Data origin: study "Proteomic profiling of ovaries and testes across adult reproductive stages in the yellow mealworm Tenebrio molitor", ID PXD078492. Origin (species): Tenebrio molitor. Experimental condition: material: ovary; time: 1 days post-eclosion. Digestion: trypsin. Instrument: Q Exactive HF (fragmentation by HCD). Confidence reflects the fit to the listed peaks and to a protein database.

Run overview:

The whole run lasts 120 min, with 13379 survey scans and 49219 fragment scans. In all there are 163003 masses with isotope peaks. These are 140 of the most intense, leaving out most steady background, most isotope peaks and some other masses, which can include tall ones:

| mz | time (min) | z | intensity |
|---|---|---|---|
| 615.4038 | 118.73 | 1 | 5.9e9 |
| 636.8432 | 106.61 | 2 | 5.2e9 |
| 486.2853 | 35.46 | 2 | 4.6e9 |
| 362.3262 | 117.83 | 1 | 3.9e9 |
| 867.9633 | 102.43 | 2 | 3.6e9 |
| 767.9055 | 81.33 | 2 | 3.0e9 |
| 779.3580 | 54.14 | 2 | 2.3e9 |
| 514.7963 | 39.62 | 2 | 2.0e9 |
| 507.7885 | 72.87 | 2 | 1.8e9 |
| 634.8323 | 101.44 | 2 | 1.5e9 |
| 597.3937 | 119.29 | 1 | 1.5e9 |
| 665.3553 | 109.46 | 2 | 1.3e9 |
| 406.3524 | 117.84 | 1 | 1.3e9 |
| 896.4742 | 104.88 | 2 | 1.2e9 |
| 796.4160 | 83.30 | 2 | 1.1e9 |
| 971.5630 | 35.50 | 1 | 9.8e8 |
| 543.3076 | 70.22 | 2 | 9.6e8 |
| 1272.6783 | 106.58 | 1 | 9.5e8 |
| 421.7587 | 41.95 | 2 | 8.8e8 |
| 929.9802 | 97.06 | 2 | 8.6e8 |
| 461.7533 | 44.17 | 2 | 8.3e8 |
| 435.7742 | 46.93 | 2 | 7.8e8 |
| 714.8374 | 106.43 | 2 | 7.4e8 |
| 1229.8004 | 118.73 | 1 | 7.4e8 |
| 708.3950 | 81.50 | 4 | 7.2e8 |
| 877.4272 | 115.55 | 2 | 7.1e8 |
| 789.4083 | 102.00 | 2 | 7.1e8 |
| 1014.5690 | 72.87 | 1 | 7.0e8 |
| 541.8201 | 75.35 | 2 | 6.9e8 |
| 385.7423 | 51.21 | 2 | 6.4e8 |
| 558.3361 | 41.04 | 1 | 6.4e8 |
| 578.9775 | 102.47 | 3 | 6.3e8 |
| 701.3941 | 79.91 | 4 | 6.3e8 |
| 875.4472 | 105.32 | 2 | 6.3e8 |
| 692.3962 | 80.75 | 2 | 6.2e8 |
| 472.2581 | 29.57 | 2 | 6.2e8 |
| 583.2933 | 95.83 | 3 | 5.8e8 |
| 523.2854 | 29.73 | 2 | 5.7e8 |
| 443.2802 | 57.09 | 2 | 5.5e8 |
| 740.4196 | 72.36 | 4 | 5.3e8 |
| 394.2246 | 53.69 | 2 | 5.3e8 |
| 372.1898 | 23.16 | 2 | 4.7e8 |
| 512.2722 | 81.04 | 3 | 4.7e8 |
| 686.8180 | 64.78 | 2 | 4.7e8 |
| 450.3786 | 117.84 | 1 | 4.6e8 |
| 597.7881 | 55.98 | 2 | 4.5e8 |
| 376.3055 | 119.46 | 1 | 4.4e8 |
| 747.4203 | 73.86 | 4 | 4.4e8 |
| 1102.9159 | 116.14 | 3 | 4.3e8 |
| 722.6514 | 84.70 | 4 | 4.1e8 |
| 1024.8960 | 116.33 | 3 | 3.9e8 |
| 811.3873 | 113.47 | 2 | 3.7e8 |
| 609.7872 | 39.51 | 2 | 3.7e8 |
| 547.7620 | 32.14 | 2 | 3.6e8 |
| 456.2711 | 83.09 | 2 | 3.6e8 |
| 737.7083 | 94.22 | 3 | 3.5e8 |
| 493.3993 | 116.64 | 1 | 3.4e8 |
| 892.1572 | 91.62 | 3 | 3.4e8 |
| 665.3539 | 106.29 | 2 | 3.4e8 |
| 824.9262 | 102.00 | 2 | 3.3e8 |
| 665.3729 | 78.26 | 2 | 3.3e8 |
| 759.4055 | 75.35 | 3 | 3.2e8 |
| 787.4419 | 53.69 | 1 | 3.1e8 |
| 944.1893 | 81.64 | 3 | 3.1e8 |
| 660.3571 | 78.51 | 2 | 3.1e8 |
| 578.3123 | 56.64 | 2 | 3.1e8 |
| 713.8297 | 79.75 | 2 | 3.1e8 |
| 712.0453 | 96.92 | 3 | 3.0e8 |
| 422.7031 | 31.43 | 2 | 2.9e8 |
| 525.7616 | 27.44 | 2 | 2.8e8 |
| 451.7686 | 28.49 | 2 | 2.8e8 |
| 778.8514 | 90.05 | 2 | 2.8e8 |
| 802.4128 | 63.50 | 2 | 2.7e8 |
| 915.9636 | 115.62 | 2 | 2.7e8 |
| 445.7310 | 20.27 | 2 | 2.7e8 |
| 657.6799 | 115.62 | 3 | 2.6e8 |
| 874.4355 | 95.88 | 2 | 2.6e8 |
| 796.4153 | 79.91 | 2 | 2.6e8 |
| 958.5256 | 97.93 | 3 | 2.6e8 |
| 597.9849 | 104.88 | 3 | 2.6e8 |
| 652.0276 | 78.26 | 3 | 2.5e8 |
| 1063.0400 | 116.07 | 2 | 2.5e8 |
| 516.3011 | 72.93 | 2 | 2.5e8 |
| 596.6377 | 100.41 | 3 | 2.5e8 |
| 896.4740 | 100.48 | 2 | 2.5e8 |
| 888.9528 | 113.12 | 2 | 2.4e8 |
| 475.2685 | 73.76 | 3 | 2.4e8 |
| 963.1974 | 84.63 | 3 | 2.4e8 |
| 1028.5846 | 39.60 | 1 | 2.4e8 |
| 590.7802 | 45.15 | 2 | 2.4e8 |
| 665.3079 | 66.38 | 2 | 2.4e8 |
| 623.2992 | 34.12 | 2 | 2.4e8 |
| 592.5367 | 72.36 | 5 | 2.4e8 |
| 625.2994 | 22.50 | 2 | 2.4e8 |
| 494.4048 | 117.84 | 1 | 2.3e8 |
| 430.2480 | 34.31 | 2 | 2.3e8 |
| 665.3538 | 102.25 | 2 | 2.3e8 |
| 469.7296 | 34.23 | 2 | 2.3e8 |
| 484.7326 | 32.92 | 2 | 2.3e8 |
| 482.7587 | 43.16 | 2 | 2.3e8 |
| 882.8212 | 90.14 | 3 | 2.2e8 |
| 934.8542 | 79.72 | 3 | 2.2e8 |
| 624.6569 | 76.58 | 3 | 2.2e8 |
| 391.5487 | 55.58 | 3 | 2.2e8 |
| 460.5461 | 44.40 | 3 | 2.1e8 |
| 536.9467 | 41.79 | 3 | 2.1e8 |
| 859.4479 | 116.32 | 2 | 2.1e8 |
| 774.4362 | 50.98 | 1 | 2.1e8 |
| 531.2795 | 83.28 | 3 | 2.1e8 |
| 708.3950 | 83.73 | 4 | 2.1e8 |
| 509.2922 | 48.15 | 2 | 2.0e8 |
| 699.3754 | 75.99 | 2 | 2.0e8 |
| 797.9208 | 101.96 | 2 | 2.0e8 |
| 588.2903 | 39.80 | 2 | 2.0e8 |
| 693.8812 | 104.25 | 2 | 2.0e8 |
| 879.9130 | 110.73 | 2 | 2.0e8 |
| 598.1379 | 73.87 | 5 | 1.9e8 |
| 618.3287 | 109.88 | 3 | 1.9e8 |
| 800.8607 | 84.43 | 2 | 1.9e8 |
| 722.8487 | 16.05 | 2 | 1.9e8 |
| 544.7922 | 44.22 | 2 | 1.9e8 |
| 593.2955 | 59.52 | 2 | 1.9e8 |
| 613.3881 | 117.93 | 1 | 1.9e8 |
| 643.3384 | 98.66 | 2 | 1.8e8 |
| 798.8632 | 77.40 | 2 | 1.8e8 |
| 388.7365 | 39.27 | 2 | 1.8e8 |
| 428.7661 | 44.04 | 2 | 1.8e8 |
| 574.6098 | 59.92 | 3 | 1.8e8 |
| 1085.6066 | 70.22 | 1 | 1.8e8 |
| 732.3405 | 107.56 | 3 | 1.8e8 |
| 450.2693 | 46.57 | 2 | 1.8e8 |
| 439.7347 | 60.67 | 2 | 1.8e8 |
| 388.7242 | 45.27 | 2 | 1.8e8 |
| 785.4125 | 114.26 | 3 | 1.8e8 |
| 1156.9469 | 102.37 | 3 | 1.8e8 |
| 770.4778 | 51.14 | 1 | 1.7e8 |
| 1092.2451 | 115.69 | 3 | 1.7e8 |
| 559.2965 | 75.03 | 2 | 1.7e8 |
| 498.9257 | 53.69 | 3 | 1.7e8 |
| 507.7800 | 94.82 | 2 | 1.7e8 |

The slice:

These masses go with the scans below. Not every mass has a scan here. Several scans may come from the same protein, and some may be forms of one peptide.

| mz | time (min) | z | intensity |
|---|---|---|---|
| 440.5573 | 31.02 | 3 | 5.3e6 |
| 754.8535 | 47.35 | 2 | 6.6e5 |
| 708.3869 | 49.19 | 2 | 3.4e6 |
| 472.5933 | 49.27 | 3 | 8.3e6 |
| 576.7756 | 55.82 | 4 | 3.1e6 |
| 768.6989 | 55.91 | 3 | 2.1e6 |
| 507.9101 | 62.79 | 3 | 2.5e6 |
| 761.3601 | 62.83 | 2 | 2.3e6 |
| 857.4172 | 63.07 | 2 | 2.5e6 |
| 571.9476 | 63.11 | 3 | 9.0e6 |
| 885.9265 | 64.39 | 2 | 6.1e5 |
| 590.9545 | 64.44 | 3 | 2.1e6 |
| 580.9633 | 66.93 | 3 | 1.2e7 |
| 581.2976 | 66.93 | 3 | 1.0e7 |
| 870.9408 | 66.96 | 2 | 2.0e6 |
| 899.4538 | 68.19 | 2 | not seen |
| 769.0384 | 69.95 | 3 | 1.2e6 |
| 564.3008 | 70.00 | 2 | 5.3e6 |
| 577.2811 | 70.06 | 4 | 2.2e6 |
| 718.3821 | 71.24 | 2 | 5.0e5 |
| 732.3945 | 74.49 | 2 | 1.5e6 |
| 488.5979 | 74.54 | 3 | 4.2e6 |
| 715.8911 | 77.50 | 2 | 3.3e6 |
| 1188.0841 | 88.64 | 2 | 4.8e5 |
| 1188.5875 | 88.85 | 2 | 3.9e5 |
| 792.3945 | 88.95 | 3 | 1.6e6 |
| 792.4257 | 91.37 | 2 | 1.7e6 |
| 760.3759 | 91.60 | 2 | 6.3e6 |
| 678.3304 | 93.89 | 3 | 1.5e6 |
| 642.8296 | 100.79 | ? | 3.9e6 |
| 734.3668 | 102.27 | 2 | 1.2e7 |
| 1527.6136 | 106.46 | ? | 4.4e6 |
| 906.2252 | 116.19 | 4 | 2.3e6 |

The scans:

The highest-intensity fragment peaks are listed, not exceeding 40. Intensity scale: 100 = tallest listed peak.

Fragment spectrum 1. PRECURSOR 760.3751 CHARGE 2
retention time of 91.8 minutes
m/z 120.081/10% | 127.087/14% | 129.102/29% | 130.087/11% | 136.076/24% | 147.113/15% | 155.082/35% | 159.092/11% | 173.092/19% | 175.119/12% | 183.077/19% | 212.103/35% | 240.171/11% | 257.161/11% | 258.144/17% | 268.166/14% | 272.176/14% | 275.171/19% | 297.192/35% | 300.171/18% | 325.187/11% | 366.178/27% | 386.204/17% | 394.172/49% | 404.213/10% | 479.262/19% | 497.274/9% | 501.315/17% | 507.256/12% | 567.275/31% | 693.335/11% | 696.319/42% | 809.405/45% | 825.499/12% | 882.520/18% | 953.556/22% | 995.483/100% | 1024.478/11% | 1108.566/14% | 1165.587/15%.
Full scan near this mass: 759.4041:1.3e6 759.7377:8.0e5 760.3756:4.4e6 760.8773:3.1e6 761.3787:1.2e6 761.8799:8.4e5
Peak identities: 147.113: y1; 275.171: y2; 404.213: y3; 567.275: y4; 696.319: y5; 809.405: y6; 995.483: y7; 1108.566: y8; 1165.587: y9; 129.102: y1-H2O; 130.087: y1-NH3; 257.161: y2-H2O; 258.144: y2-NH3; 386.204: y3-H2O; 183.077: b2-H2O; 394.172: b5-H2O; 507.256: b6-H2O; 693.335: b7-H2O; 173.092: a2; 127.087: int(GP-CO); 155.082: int(GP); 212.103: int(GPG); 268.166: int(PGI); 272.176: int(IW-CO); 300.171: int(IW); 325.187: int(GPGI); 136.076: imm(Y); 159.092: imm(W)
Best hit: EAGPGIWIEYEQK
Probability correct: 0.99
Other candidates: n/a

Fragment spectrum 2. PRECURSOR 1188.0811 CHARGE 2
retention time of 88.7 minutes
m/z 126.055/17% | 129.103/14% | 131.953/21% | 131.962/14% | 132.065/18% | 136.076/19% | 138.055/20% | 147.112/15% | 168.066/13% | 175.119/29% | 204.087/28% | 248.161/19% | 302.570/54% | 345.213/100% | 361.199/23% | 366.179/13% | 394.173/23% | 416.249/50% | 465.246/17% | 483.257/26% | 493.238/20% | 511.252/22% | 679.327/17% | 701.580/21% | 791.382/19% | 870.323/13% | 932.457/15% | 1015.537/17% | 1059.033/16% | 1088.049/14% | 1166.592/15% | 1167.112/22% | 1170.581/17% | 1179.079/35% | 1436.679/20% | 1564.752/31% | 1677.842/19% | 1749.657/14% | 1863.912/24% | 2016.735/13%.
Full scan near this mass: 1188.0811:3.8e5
Peak identities: 147.112: y1; 248.161: y2; 345.213: y3; 416.249: y4; 1015.537: y9; 1564.752: y13; 1677.842: y14; 1863.912: y15; 932.457: y15++; 1059.033: y18++; 511.252: b6; 129.103: y1-H2O; 394.173: b5-H2O; 493.238: b6-H2O; 679.327: b7-H2O; 483.257: a6; 1179.079: p-NH3++; 136.076: imm(Y)
Best hit: EAGPGVWIEYEQKEDQVAPTK with an M+1 precursor
Probability correct: 0.90
Other candidates: n/a

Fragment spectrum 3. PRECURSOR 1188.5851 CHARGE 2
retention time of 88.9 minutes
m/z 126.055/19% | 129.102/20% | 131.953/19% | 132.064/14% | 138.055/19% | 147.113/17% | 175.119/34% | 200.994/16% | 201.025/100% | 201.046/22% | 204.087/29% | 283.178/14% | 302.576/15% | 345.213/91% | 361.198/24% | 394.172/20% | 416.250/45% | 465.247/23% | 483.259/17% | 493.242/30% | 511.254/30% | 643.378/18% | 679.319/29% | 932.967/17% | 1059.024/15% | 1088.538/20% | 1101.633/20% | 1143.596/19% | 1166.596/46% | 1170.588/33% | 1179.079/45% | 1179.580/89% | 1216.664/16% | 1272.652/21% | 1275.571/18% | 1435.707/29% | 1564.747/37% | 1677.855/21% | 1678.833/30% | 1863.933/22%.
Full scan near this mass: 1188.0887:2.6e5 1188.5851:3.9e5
Peak identities: 147.113: y1; 345.213: y3; 416.250: y4; 643.378: y6; 1143.596: y10; 1272.652: y11; 1435.707: y12; 1564.747: y13; 1677.855: y14; 1863.933: y15; 1059.024: y18++; 511.254: b6; 129.102: y1-H2O; 394.172: b5-H2O; 493.242: b6-H2O; 679.319: b7-H2O; 483.259: a6; 1179.079: p-NH3++; 1179.580: p-NH3++ isotope
Best hit: EAGPGVWIEYEQKEDQVAPTK with an M+2 precursor
Probability correct: 0.99
Other candidates: n/a

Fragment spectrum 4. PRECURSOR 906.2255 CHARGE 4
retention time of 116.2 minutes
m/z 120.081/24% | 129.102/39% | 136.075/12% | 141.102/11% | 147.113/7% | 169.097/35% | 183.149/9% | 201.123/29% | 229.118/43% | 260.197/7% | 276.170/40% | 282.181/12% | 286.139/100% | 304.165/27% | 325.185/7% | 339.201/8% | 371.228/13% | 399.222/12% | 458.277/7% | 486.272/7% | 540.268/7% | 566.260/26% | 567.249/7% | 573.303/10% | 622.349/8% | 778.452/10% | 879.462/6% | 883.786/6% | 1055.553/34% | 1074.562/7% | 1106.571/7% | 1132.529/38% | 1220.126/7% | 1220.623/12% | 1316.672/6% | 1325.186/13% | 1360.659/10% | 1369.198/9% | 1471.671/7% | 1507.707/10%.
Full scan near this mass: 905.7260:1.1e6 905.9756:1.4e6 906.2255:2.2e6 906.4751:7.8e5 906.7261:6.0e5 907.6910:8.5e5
Peak identities: 147.113: y1; 260.197: y2; 622.349: y5; 778.452: y7; 1055.553: y18++; 1220.126: y21++; 1325.186: y23++; 883.786: y23+++; 1074.562: y29+++; 229.118: b2; 286.139: b3; 399.222: b4; 129.102: y1-H2O; 1316.672: y23-NH3++; 201.123: a2; 371.228: a4; 141.102: int(PA-CO); 169.097: int(PA); 282.181: int(LPA); 325.185: int(PIN); 339.201: int(GLPA); 486.272: int(PAIGF); 573.303: int(PAIGFS); 120.081: imm(F); 136.075: imm(Y); 1220.623: y21++ isotope
Best hit: DLGLPAIGFSPINNTPVLLHDHDEYLGVNTFLK with an M+2 precursor
Probability correct: 0.80
Other candidates: DLGLPAIGFSPIN[+0.9840]NTPVLLHDHDEYLGVNTFLK with an M+1 precursor - 0.05; DLGLPAIGFSPINN[+0.9840]TPVLLHDHDEYLGVNTFLK with an M+1 precursor - 0.05

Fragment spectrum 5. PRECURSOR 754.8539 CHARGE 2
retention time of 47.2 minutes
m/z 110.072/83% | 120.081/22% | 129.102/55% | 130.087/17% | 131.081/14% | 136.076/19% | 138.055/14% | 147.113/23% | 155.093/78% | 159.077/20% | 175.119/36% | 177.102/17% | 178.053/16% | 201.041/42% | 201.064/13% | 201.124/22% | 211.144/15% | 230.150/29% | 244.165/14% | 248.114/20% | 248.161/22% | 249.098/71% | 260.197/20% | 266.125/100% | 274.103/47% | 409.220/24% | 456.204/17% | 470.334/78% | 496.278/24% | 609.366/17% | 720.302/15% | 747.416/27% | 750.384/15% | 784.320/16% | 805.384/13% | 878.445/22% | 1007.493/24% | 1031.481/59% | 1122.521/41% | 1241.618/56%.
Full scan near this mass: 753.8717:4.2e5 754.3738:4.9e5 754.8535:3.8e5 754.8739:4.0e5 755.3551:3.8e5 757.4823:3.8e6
Peak identities: 175.119: y1; 409.220: y3; 750.384: y6; 878.445: y7; 1007.493: y8; 1122.521: y9; 159.077: b2; 274.103: b3; 131.081: a2; 136.076: imm(Y)
Best hit: SADIDEQNNIYAR
Probability correct: 0.99
Other candidates: n/a

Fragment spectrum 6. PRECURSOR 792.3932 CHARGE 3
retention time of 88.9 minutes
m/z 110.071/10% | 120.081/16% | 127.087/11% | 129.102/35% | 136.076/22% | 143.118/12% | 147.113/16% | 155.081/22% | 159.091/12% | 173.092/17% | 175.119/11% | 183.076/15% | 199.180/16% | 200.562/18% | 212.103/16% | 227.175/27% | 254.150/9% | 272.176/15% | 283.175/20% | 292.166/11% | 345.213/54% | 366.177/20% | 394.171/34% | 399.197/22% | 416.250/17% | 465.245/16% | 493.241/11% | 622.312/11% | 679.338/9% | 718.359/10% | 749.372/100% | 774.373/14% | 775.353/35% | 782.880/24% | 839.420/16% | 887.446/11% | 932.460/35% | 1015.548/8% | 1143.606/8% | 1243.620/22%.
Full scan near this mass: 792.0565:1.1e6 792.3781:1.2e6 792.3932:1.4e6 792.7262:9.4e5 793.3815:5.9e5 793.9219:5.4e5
Peak identities: 147.113: y1; 345.213: y3; 416.250: y4; 887.446: y8; 1015.548: y9; 1143.606: y10; 718.359: y12++; 782.880: y13++; 839.420: y14++; 932.460: y15++; 129.102: y1-H2O; 183.076: b2-H2O; 394.171: b5-H2O; 493.241: b6-H2O; 173.092: a2; 127.087: int(GP-CO); 155.081: int(GP); 212.103: int(GPG); 254.150: int(PGV); 136.076: imm(Y); 159.091: imm(W)
Best hit: EAGPGVWIEYEQKEDQVAPTK with an M+1 precursor
Probability correct: 0.99
Other candidates: n/a

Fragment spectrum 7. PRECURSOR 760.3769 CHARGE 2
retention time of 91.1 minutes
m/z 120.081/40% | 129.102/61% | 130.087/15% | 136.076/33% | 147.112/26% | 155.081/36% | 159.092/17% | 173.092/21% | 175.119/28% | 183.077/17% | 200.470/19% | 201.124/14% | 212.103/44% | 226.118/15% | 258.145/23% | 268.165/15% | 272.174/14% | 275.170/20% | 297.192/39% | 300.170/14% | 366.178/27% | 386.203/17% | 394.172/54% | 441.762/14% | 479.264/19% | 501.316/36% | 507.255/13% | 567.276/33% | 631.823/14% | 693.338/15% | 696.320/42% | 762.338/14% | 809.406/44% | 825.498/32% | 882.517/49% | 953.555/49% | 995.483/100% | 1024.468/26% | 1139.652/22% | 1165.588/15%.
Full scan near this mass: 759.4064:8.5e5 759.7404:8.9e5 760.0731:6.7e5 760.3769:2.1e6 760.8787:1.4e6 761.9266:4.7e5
The same precursor as scan 1. The peaks in common include that scan's y1, y2, y4, y5, y6, y7 and y9.
Peak identities: 147.112: y1; 275.170: y2; 567.276: y4; 696.320: y5; 809.406: y6; 995.483: y7; 1165.588: y9; 631.823: y10++; 129.102: y1-H2O; 130.087: y1-NH3; 258.145: y2-NH3; 386.203: y3-H2O; 183.077: b2-H2O; 394.172: b5-H2O; 507.255: b6-H2O; 693.338: b7-H2O; 173.092: a2; 155.081: int(GP); 212.103: int(GPG); 226.118: int(AGP); 268.165: int(PGI); 272.174: int(IW-CO); 300.170: int(IW); 136.076: imm(Y); 159.092: imm(W)
Best hit: EAGPGIWIEYEQK
Probability correct: 0.99
Other candidates: n/a

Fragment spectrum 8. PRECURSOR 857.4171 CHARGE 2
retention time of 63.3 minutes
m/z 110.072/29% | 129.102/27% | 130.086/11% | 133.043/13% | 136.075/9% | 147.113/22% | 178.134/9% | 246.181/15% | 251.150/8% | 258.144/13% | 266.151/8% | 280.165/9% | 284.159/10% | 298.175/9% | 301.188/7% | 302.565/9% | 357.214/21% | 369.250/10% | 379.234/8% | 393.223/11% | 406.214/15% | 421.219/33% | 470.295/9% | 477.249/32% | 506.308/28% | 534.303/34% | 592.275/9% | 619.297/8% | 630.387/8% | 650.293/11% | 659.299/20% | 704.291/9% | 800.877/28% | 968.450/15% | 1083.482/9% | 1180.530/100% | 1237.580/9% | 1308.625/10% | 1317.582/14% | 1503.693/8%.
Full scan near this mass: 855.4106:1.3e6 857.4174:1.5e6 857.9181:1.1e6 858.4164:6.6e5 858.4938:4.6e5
Peak identities: 147.113: y1; 246.181: y2; 406.214: y3; 477.249: y4; 592.275: y5; 968.450: y8; 1083.482: y9; 1180.530: y10; 1317.582: y11; 659.299: y11++; 1503.693: y13; 800.877: y14++; 298.175: b3; 534.303: b5; 1237.580: b11; 619.297: b11++; 1308.625: b12; 129.102: y1-H2O; 130.086: y1-NH3; 650.293: y11-H2O++; 280.165: b3-H2O; 379.234: b4-H2O; 506.308: a5; 266.151: int(PSV-H2O); 284.159: int(PSV); 421.219: int(PSVH); 704.291: int(PDVNYD); 110.072: imm(H); 133.043: imm(C(cam)); 136.075: imm(Y)
Best hit: IPSVHPDVNYDAC[+57.0215]VK
Probability correct: 0.99
Other candidates: n/a

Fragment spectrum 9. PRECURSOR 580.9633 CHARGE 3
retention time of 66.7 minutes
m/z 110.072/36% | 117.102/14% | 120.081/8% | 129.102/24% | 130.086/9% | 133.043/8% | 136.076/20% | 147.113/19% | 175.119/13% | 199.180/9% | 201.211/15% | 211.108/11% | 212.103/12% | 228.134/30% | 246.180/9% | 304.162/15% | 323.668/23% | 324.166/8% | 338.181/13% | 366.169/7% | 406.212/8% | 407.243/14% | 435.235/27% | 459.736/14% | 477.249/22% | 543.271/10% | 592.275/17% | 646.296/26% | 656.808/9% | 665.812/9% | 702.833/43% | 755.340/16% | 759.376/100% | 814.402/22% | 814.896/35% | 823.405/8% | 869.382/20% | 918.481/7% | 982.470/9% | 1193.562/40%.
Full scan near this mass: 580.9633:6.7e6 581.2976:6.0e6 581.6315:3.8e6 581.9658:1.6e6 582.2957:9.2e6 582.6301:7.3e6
Peak identities: 147.113: y1; 246.180: y2; 406.212: y3; 477.249: y4; 592.275: y5; 755.340: y6; 869.382: y7; 982.470: y8; 1193.562: y10; 665.812: y11++; 814.402: y14++; 543.271: y14+++; 129.102: y1-H2O; 130.086: y1-NH3; 656.808: y11-H2O++; 338.181: int(TVH); 435.235: int(PTVH); 110.072: imm(H); 133.043: imm(C(cam)); 136.076: imm(Y)
Best hit: IPTVHPNINYDAC[+57.0215]VK
Probability correct: 0.99
Other candidates: n/a

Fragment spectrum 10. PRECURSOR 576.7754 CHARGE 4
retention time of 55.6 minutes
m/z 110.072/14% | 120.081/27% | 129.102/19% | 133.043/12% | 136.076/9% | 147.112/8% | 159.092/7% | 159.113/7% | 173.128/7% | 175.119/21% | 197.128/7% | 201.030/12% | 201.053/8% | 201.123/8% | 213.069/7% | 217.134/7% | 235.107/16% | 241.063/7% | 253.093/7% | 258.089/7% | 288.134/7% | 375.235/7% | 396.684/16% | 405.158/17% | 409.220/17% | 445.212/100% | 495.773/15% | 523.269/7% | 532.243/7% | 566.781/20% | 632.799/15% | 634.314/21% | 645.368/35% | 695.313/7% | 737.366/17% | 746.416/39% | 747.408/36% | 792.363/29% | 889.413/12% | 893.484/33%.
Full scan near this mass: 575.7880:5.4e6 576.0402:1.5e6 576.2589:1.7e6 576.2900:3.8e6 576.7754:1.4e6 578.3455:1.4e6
Peak identities: 175.119: y1; 409.220: y3; 288.134: b2; 110.072: imm(H); 120.081: imm(F); 136.076: imm(Y); 159.092: imm(W)
Best hit: WTHKPFAADQDEQNNIYAR
Probability correct: 0.60
Other candidates: n/a

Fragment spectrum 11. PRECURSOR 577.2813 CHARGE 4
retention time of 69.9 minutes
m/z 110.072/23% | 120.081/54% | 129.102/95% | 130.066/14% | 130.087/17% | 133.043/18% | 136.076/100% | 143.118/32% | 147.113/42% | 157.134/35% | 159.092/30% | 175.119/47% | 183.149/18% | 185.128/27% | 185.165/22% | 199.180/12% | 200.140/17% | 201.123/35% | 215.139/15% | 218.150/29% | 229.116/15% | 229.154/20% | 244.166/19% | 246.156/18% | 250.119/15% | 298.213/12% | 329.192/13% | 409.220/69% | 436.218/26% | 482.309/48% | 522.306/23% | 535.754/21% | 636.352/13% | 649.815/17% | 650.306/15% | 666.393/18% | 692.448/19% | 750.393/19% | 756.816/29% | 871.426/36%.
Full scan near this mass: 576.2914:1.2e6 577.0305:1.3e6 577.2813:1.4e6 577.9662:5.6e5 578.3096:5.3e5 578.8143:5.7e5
Peak identities: 175.119: y1; 246.156: y2; 409.220: y3; 522.306: y4; 636.352: y5; 750.393: y6; 535.754: b9++; 649.815: b11++; 110.072: imm(H); 120.081: imm(F); 136.076: imm(Y); 159.092: imm(W)
Best hit: WTHKPFSADIDEQNNIYAR with an M+1 precursor
Probability correct: 0.90
Other candidates: n/a

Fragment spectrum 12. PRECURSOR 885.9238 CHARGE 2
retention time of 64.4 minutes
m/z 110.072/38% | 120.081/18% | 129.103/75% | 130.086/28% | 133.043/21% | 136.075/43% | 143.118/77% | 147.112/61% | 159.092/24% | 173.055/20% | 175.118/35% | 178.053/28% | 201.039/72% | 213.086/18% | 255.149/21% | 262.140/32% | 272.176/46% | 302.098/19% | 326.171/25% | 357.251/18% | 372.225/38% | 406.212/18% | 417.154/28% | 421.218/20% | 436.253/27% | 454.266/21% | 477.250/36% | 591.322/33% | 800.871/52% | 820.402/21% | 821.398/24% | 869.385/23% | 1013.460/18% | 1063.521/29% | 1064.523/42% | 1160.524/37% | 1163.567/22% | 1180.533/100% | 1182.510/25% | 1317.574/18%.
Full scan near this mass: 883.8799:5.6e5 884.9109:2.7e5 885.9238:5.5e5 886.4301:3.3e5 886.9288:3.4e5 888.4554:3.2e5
Against scan 8, this peptide measures about 57.01 Da heavier. Shared peaks include scan 8's y1, y3, y4, y10, y11 and y14++. Shifted by that mass: that scan's b5 to 591.322.
Peak identities: 147.112: y1; 406.212: y3; 477.250: y4; 869.385: y7; 1180.533: y10; 1317.574: y11; 800.871: y14++; 454.266: b4; 591.322: b5; 129.103: y1-H2O; 130.086: y1-NH3; 436.253: b4-H2O; 143.118: a1; 213.086: int(PD); 421.218: int(PSVH); 110.072: imm(H); 133.043: imm(C(cam)); 136.075: imm(Y)
Best hit: [+57.0215]-IPSVHPDVNYDAC[+57.0215]VK
Probability correct: 0.90
Other candidates: n/a

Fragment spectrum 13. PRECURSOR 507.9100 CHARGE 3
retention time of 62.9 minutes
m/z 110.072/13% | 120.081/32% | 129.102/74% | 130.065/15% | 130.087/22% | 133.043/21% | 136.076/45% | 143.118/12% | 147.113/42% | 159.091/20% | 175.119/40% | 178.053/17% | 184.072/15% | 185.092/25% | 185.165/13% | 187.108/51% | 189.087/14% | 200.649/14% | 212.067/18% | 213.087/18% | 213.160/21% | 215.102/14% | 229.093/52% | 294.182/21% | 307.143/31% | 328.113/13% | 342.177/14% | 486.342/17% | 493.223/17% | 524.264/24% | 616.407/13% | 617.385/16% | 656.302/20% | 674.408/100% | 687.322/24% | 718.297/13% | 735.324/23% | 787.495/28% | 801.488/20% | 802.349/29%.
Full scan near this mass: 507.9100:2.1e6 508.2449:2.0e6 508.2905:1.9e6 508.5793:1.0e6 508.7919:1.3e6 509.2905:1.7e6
Peak identities: 147.113: y1; 307.143: y2; 493.223: y3; 735.324: y5; 129.102: y1-H2O; 130.087: y1-NH3; 718.297: y5-NH3; 656.302: b5-H2O; 133.043: imm(C(cam)); 159.091: imm(W)
Best hit: KWEETINQWC[+57.0215]K
Probability correct: 0.90
Other candidates: n/a

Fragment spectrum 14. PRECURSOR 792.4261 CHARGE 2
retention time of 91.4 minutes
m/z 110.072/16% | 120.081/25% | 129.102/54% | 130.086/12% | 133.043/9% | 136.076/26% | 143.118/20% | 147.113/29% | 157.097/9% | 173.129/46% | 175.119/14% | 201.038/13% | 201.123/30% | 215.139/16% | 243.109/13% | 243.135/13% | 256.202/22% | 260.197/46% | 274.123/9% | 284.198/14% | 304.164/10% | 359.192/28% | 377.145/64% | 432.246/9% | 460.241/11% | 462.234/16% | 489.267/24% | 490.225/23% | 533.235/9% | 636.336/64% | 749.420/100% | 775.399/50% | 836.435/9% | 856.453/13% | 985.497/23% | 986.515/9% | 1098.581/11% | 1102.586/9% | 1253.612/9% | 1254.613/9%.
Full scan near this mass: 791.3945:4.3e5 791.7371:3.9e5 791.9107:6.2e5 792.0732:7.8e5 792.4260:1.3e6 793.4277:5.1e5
Peak identities: 147.113: y1; 359.192: y3; 460.241: y4; 490.225: b4; 129.102: y1-H2O; 130.086: y1-NH3; 462.234: a4; 110.072: imm(H); 120.081: imm(F)
Best hit: NDLFRHVQLTPDK with an M+1 precursor
Probability correct: 0.65
Other candidates: n/a

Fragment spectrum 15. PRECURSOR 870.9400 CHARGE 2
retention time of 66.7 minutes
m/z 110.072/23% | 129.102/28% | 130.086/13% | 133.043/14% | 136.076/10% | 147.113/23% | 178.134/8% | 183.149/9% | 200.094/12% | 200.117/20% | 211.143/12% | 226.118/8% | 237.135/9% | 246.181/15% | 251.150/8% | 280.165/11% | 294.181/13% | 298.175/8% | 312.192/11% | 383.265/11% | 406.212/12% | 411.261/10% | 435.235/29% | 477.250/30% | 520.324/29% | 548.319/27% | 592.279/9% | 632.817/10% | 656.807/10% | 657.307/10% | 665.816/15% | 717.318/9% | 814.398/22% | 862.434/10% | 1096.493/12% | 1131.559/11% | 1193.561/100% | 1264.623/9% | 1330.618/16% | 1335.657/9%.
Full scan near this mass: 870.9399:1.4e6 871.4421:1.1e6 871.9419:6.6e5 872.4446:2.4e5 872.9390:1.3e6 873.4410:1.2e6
Same neutral mass as scan 9, in a different charge state and at about the same time. The peaks in common include scan 9's y1, y2, y3, y4, y5, y10, y11++ and y14++.
Peak identities: 147.113: y1; 246.181: y2; 406.212: y3; 477.250: y4; 592.279: y5; 1096.493: y9; 1193.561: y10; 1330.618: y11; 665.816: y11++; 814.398: y14++; 211.143: b2; 312.192: b3; 411.261: b4; 548.319: b5; 1264.623: b11; 632.817: b11++; 1335.657: b12; 129.102: y1-H2O; 130.086: y1-NH3; 656.807: y11-H2O++; 657.307: y11-NH3++; 294.181: b3-H2O; 183.149: a2; 383.265: a4; 520.324: a5; 862.434: p-NH3++; 237.135: int(VH); 280.165: int(PTV-H2O); 298.175: int(PTV); 435.235: int(PTVH); 717.318: int(PNINYD); 110.072: imm(H); 133.043: imm(C(cam)); 136.076: imm(Y)
Best hit: IPTVHPNINYDAC[+57.0215]VK
Probability correct: 0.99
Other candidates: n/a

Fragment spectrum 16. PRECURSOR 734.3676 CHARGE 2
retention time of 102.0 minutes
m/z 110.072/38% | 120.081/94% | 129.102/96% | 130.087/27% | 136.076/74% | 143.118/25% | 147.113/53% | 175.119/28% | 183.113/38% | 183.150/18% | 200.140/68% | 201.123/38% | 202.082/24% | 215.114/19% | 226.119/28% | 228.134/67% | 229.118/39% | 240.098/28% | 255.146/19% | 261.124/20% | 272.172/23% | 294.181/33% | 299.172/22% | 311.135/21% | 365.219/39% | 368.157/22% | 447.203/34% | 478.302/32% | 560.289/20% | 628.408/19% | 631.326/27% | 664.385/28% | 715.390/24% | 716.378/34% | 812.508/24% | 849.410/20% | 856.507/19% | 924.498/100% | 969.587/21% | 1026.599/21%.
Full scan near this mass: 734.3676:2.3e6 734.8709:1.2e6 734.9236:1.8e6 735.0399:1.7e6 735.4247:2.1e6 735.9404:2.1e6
Peak identities: 147.113: y1; 294.181: y2; 365.219: y3; 478.302: y4; 664.385: y5; 924.498: y7; 229.118: b2; 129.102: y1-H2O; 130.087: y1-NH3; 201.123: a2; 447.203: int(PYW); 560.289: int(PYWL); 631.326: int(PYWLA); 120.081: imm(F); 136.076: imm(Y)
Best hit: LDNSNPYWLAFK
Probability correct: 0.50
Other candidates: LDNSNPYWIAFK - 0.50

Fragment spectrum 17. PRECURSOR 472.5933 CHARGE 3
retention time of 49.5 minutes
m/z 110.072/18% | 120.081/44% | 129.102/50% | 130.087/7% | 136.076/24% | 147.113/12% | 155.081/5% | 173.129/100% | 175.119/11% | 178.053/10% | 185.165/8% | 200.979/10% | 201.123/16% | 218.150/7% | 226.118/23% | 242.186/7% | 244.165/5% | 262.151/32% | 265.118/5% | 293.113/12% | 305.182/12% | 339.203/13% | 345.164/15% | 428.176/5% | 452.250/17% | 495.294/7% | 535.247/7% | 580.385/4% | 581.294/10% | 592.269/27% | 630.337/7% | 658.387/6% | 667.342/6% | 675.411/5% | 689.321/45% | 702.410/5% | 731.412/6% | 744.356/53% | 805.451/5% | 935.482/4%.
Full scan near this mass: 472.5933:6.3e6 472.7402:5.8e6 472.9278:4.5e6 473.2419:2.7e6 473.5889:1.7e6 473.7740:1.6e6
Peak identities: 175.119: y1; 262.151: y2; 535.247: y5; 592.269: y6; 689.321: y7; 345.164: y7++; 242.186: b2; 580.385: b5; 339.203: int(PQI); 428.176: int(PGGTD); 120.081: imm(F)
Best hit: LKPQIFPGGTDSR
Probability correct: 0.99
Other candidates: n/a

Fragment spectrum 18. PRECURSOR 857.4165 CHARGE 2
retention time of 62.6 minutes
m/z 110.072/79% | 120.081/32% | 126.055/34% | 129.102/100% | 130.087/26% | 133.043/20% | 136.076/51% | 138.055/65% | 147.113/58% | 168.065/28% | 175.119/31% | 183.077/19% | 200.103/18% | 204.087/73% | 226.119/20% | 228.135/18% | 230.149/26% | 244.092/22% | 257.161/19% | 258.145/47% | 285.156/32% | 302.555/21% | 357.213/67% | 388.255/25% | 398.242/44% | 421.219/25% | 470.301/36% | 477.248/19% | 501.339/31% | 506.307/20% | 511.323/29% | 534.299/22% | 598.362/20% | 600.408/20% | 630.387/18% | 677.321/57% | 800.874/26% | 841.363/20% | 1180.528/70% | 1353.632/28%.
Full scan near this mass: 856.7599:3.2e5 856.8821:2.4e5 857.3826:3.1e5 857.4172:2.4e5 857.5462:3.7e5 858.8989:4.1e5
Same precursor as scan 8. Recurring here: scan 8's b5, y1, y4, y10 and y14++.
Peak identities: 147.113: y1; 477.248: y4; 1180.528: y10; 800.874: y14++; 534.299: b5; 129.102: y1-H2O; 130.087: y1-NH3; 506.307: a5; 421.219: int(PSVH); 110.072: imm(H); 133.043: imm(C(cam)); 136.076: imm(Y)
Best hit: IPSVHPDVNYDAC[+57.0215]VK
Probability correct: 0.90
Other candidates: n/a

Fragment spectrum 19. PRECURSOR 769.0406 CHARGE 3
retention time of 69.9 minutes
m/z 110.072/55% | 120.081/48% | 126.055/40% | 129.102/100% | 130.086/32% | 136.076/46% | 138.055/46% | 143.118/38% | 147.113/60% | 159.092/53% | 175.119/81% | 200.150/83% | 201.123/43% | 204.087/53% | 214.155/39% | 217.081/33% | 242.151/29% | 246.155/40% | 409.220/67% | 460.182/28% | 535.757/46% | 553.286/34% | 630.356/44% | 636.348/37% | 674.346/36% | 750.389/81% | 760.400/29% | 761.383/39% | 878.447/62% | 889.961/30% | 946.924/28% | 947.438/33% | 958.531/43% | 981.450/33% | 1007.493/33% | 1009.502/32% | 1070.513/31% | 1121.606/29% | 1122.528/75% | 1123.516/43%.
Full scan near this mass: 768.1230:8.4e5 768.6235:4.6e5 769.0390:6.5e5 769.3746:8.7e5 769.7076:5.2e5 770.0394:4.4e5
Against scan 5, this peptide measures about 796.41 Da heavier. The peaks in common include that scan's y1, y3, y6, y7, y8 and y9. Moved by the same mass: scan 5's b3 to 1070.513 (b9 here).
Peak identities: 175.119: y1; 246.155: y2; 409.220: y3; 636.348: y5; 750.389: y6; 878.447: y7; 1007.493: y8; 1122.528: y9; 1009.502: y17++; 553.286: b4; 1070.513: b9; 535.757: b9++; 110.072: imm(H); 120.081: imm(F); 136.076: imm(Y); 159.092: imm(W)
Best hit: WTHKPFSADIDEQNNIYAR
Probability correct: 0.99
Other candidates: n/a

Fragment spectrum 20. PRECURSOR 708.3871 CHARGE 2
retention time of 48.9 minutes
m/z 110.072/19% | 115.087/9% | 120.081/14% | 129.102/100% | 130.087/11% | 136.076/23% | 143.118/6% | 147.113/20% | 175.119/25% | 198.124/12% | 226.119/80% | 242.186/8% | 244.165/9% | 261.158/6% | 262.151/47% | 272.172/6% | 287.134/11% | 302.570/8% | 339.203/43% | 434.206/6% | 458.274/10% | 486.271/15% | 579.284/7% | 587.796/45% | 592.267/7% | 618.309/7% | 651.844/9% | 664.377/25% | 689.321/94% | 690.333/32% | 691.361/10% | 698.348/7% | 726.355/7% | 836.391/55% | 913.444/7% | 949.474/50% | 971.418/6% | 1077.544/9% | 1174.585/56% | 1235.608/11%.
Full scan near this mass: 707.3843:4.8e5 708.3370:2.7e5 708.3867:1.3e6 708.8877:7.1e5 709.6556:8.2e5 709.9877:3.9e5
The same neutral mass as scan 17, at another charge. Shared peaks include scan 17's b2, y1, y2, y6 and y7.
Peak identities: 175.119: y1; 262.151: y2; 592.267: y6; 689.321: y7; 836.391: y8; 949.474: y9; 1174.585: y11; 587.796: y11++; 651.844: y12++; 242.186: b2; 579.284: y11-NH3++; 198.124: int(PQ-CO); 226.119: int(PQ); 261.158: int(IF); 339.203: int(PQI); 486.271: int(PQIF); 120.081: imm(F)
Best hit: LKPQIFPGGTDSR
Probability correct: 0.99
Other candidates: n/a

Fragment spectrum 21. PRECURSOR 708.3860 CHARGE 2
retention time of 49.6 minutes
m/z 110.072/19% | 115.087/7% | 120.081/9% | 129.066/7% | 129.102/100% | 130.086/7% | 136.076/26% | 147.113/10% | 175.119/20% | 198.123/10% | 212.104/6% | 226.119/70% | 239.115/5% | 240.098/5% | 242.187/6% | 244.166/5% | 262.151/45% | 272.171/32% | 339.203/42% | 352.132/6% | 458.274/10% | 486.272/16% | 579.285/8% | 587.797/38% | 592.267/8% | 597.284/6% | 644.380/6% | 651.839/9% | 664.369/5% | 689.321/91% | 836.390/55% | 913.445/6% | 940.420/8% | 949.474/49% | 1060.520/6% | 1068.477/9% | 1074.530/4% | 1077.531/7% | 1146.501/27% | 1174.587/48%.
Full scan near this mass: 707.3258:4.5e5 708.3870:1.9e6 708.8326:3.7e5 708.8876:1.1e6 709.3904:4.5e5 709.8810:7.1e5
The same neutral mass as scan 17, at another charge and at about the same time. Shared peaks include that scan's b2, y1, y2, y6 and y7.
Peak identities: 175.119: y1; 262.151: y2; 592.267: y6; 689.321: y7; 836.390: y8; 949.474: y9; 1077.531: y10; 1174.587: y11; 587.797: y11++; 651.839: y12++; 242.187: b2; 579.285: y11-NH3++; 198.123: int(PQ-CO); 212.104: int(PGG); 226.119: int(PQ); 339.203: int(PQI); 486.272: int(PQIF); 120.081: imm(F)
Best hit: LKPQIFPGGTDSR
Probability correct: 0.99
Other candidates: n/a

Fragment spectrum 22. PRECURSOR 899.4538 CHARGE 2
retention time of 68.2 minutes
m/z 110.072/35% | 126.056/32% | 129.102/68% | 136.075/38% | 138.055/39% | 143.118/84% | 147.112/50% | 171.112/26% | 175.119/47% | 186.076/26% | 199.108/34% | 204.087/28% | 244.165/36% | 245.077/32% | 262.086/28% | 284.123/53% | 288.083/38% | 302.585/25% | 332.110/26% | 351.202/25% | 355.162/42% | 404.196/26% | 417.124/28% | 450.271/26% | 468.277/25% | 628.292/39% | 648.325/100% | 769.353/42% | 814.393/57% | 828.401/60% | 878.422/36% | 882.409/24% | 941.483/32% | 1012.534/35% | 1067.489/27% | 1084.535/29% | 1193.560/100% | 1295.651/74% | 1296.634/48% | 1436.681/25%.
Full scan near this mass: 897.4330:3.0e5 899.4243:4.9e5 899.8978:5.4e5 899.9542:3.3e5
Peak identities: 147.112: y1; 1193.560: y10; 814.393: y14++; 171.112: b1; 468.277: b4; 129.102: y1-H2O; 351.202: b3-H2O; 450.271: b4-H2O; 143.118: a1; 110.072: imm(H); 136.075: imm(Y)
Best hit: [+57.0215]-IPTVHPNINYDAC[+57.0215]VK
Probability correct: 0.40
Other candidates: n/a

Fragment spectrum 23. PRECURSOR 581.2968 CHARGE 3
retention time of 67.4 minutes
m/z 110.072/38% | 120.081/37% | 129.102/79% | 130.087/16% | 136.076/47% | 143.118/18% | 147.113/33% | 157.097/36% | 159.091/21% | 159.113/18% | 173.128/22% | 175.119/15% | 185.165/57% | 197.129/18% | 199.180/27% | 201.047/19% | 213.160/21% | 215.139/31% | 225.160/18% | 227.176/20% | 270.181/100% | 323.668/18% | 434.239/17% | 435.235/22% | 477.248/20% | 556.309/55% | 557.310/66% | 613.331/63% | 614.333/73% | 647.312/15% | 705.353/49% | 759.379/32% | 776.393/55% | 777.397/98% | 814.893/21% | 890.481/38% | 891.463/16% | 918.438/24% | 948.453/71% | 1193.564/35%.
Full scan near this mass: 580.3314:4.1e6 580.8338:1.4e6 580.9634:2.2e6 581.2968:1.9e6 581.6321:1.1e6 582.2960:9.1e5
Peak identities: 147.113: y1; 477.248: y4; 1193.564: y10; 129.102: y1-H2O; 130.087: y1-NH3; 110.072: imm(H); 136.076: imm(Y)
Best hit: IPTVHPNINYDAC[+57.0215]VK with an M+1 precursor
Probability correct: 0.55
Other candidates: n/a

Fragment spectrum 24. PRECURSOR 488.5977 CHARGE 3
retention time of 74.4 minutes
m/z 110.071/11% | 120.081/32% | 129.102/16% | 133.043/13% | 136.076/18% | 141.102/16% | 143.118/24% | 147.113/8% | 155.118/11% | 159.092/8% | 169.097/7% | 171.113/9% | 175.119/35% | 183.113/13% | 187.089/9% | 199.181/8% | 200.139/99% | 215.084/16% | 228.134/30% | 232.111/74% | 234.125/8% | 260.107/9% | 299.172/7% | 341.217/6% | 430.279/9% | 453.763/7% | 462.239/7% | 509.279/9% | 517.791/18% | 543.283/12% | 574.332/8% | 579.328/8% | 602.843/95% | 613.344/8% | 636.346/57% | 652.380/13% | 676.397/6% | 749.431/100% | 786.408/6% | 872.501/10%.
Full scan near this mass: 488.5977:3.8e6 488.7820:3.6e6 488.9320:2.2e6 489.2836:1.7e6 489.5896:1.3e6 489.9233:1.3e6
Peak identities: 175.119: y1; 453.763: y7++; 517.791: y8++; 574.332: y9++; 602.843: y10++; 652.380: y11++; 260.107: b2; 613.344: y5-NH3; 509.279: y8-NH3++; 133.043: a1; 232.111: a2; 299.172: int(GIQ); 462.239: int(GIQY); 136.076: imm(Y)
Best hit: C[+57.0215]VGIQYLEAVRR
Probability correct: 0.99
Other candidates: n/a

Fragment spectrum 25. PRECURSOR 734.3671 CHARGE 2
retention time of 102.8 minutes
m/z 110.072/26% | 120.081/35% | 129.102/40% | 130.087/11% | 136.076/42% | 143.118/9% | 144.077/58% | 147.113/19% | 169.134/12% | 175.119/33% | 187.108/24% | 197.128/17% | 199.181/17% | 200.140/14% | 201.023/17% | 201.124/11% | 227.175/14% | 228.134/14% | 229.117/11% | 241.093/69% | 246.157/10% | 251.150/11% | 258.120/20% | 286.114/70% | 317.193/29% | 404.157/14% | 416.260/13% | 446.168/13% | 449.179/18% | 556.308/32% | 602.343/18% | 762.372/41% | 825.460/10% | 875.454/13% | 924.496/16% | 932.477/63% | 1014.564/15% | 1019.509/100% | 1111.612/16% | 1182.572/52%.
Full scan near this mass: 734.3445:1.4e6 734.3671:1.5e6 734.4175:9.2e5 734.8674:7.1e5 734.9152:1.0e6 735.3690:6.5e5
Peak identities: 147.113: y1; 924.496: y7; 229.117: b2; 129.102: y1-H2O; 130.087: y1-NH3; 201.124: a2; 120.081: imm(F); 136.076: imm(Y)
Best hit: LDNSNPYWLAFK
Probability correct: 0.45
Other candidates: LDNSNPYWIAFK - 0.45

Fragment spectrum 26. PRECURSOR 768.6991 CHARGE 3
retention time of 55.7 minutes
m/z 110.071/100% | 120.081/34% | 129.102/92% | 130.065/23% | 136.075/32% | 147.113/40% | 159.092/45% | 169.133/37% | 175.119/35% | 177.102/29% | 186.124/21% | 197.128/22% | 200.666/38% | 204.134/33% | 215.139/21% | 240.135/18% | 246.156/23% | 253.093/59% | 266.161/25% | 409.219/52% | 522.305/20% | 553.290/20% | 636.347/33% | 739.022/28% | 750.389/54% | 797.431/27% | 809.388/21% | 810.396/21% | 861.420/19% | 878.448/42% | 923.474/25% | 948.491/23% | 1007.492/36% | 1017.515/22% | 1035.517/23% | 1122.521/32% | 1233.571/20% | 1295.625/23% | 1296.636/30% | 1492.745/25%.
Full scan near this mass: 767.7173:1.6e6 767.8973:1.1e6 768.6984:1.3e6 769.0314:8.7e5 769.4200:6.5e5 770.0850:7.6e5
Peak identities: 175.119: y1; 246.156: y2; 409.219: y3; 522.305: y4; 636.347: y5; 750.389: y6; 878.448: y7; 1007.492: y8; 1122.521: y9; 553.290: b4; 861.420: y7-NH3; 266.161: int(HK); 110.071: imm(H); 120.081: imm(F); 136.075: imm(Y); 159.092: imm(W)
Best hit: WTHKPFAADQDEQNNIYAR
Probability correct: 0.99
Other candidates: n/a

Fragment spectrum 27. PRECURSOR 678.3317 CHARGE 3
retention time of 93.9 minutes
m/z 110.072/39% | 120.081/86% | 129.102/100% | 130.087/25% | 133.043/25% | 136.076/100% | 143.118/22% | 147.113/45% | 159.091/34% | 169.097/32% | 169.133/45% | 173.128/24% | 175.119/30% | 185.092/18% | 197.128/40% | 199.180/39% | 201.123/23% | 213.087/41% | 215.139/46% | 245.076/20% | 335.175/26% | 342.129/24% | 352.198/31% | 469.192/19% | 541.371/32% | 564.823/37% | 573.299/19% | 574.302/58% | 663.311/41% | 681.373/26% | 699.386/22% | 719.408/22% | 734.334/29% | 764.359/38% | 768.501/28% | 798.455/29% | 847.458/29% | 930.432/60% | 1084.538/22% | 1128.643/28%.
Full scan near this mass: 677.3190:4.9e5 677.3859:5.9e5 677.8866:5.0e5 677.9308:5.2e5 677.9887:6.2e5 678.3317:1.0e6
Peak identities: 147.113: y1; 335.175: y3; 663.311: y7; 764.359: y8; 215.139: b2; 352.198: b3; 699.386: b6; 798.455: b7; 129.102: y1-H2O; 130.087: y1-NH3; 197.128: b2-H2O; 681.373: b6-H2O; 342.129: int(PDE); 110.072: imm(H); 120.081: imm(F)
Best hit: TLHISFVPDEETGGVDGMK with an M+1 precursor
Probability correct: 0.90
Other candidates: n/a

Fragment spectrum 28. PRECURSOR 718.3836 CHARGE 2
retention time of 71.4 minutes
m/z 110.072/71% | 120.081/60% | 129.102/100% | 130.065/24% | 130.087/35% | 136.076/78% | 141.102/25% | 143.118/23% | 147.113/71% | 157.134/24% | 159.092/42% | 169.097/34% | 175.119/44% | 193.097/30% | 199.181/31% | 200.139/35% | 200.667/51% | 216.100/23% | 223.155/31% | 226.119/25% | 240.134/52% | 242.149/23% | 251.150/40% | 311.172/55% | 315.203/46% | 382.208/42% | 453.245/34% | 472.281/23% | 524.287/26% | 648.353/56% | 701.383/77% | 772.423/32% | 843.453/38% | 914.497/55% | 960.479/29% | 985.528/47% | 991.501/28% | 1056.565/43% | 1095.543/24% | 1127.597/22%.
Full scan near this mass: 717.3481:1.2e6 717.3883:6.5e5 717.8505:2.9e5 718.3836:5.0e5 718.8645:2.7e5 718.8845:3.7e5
Peak identities: 175.119: y1; 1095.543: y10; 242.149: b3; 843.453: b9; 143.118: a2; 120.081: imm(F)
Best hit: IGAVTVTSNDGFVR
Probability correct: 0.50
Other candidates: n/a

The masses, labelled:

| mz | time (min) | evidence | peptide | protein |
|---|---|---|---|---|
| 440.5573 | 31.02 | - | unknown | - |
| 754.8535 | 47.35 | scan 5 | SADIDEQNNIYAR | N-acyl-aliphatic-L-amino acid amidohydrolase (A0A8J6H5G1) |
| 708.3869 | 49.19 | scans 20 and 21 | LKPQIFPGGTDSR | N-acyl-aliphatic-L-amino acid amidohydrolase (A0A8J6H5G1) |
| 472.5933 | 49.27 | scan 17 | LKPQIFPGGTDSR | N-acyl-aliphatic-L-amino acid amidohydrolase (A0A8J6H5G1) |
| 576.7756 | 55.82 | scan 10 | WTHKPFAADQDEQNNIYAR (uncertain) | N-acyl-aliphatic-L-amino acid amidohydrolase (A0A8J6H5G1), if the peptide is right |
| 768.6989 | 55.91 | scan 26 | WTHKPFAADQDEQNNIYAR | N-acyl-aliphatic-L-amino acid amidohydrolase (A0A8J6H5G1) |
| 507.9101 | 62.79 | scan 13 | KWEETINQWC[+57.0215]K | N-acyl-aliphatic-L-amino acid amidohydrolase (A0A8J6H5G1) |
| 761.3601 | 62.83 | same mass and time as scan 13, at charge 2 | KWEETINQWC[+57.0215]K | N-acyl-aliphatic-L-amino acid amidohydrolase (A0A8J6H5G1) |
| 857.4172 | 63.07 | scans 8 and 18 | IPSVHPDVNYDAC[+57.0215]VK | N-acyl-aliphatic-L-amino acid amidohydrolase (A0A8J6H5G1) |
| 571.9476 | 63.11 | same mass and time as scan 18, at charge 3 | IPSVHPDVNYDAC[+57.0215]VK | N-acyl-aliphatic-L-amino acid amidohydrolase (A0A8J6H5G1) |
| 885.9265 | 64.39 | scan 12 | [+57.0215]-IPSVHPDVNYDAC[+57.0215]VK | N-acyl-aliphatic-L-amino acid amidohydrolase (A0A8J6H5G1) |
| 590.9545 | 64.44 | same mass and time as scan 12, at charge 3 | [+57.0215]-IPSVHPDVNYDAC[+57.0215]VK | N-acyl-aliphatic-L-amino acid amidohydrolase (A0A8J6H5G1) |
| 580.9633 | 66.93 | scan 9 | IPTVHPNINYDAC[+57.0215]VK | N-acyl-aliphatic-L-amino acid amidohydrolase (A0A8J6H5G1) |
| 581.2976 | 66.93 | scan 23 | IPTVHPNINYDAC[+57.0215]VK with an M+1 precursor (uncertain) | N-acyl-aliphatic-L-amino acid amidohydrolase (A0A8J6H5G1), if the peptide is right |
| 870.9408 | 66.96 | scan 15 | IPTVHPNINYDAC[+57.0215]VK | N-acyl-aliphatic-L-amino acid amidohydrolase (A0A8J6H5G1) |
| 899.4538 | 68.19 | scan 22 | [+57.0215]-IPTVHPNINYDAC[+57.0215]VK (only a guess) | N-acyl-aliphatic-L-amino acid amidohydrolase (A0A8J6H5G1), if the peptide is right |
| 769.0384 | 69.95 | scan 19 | WTHKPFSADIDEQNNIYAR | N-acyl-aliphatic-L-amino acid amidohydrolase (A0A8J6H5G1) |
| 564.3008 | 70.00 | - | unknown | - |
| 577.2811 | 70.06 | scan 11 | WTHKPFSADIDEQNNIYAR with an M+1 precursor | N-acyl-aliphatic-L-amino acid amidohydrolase (A0A8J6H5G1) |
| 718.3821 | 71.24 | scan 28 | IGAVTVTSNDGFVR (only a guess) | Large ribosomal subunit protein eL24 (A0A8J6HI55), if the peptide is right |
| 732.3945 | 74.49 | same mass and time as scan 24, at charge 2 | C[+57.0215]VGIQYLEAVRR | N-acyl-aliphatic-L-amino acid amidohydrolase (A0A8J6H5G1) |
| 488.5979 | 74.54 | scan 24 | C[+57.0215]VGIQYLEAVRR | N-acyl-aliphatic-L-amino acid amidohydrolase (A0A8J6H5G1) |
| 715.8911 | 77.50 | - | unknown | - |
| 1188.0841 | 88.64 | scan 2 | EAGPGVWIEYEQKEDQVAPTK with an M+1 precursor | N-acyl-aliphatic-L-amino acid amidohydrolase (A0A8J6H5G1) |
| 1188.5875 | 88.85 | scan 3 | EAGPGVWIEYEQKEDQVAPTK with an M+2 precursor | N-acyl-aliphatic-L-amino acid amidohydrolase (A0A8J6H5G1) |
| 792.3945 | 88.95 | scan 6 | EAGPGVWIEYEQKEDQVAPTK with an M+1 precursor | N-acyl-aliphatic-L-amino acid amidohydrolase (A0A8J6H5G1) |
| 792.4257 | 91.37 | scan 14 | NDLFRHVQLTPDK with an M+1 precursor (uncertain) | Large ribosomal subunit protein eL24 (A0A8J6HI55), if the peptide is right |
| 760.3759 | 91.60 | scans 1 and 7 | EAGPGIWIEYEQK | N-acyl-aliphatic-L-amino acid amidohydrolase (A0A8J6H5G1) |
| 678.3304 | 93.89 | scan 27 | TLHISFVPDEETGGVDGMK with an M+1 precursor | N-acyl-aliphatic-L-amino acid amidohydrolase (A0A8J6H5G1) |
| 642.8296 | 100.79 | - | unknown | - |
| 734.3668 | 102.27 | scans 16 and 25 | LDNSNPYWLAFK (I or L uncertain) | N-acyl-aliphatic-L-amino acid amidohydrolase (A0A8J6H5G1) |
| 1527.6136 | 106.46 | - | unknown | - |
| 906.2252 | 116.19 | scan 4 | DLGLPAIGFSPINNTPVLLHDHDEYLGVNTFLK with an M+2 precursor (uncertain) | N-acyl-aliphatic-L-amino acid amidohydrolase (A0A8J6H5G1) |

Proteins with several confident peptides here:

- Scans 1, 2, 3, 4, 5, 6, 7, 8, 9, 11, 12, 13, 15, 16, 17, 18, 19, 20, 21, 24, 25, 26 and 27: 13 peptides of N-acyl-aliphatic-L-amino acid amidohydrolase (GEV33_014350, A0A8J6H5G1). These scans cover residues 97-115, 122-133, 334-348, 403-421, 450-468, 608-640, 681-695, 945-968, 998-1010 and 1014-1046 of its 1519 residues. Scans 10, 22 and 23 may belong here too.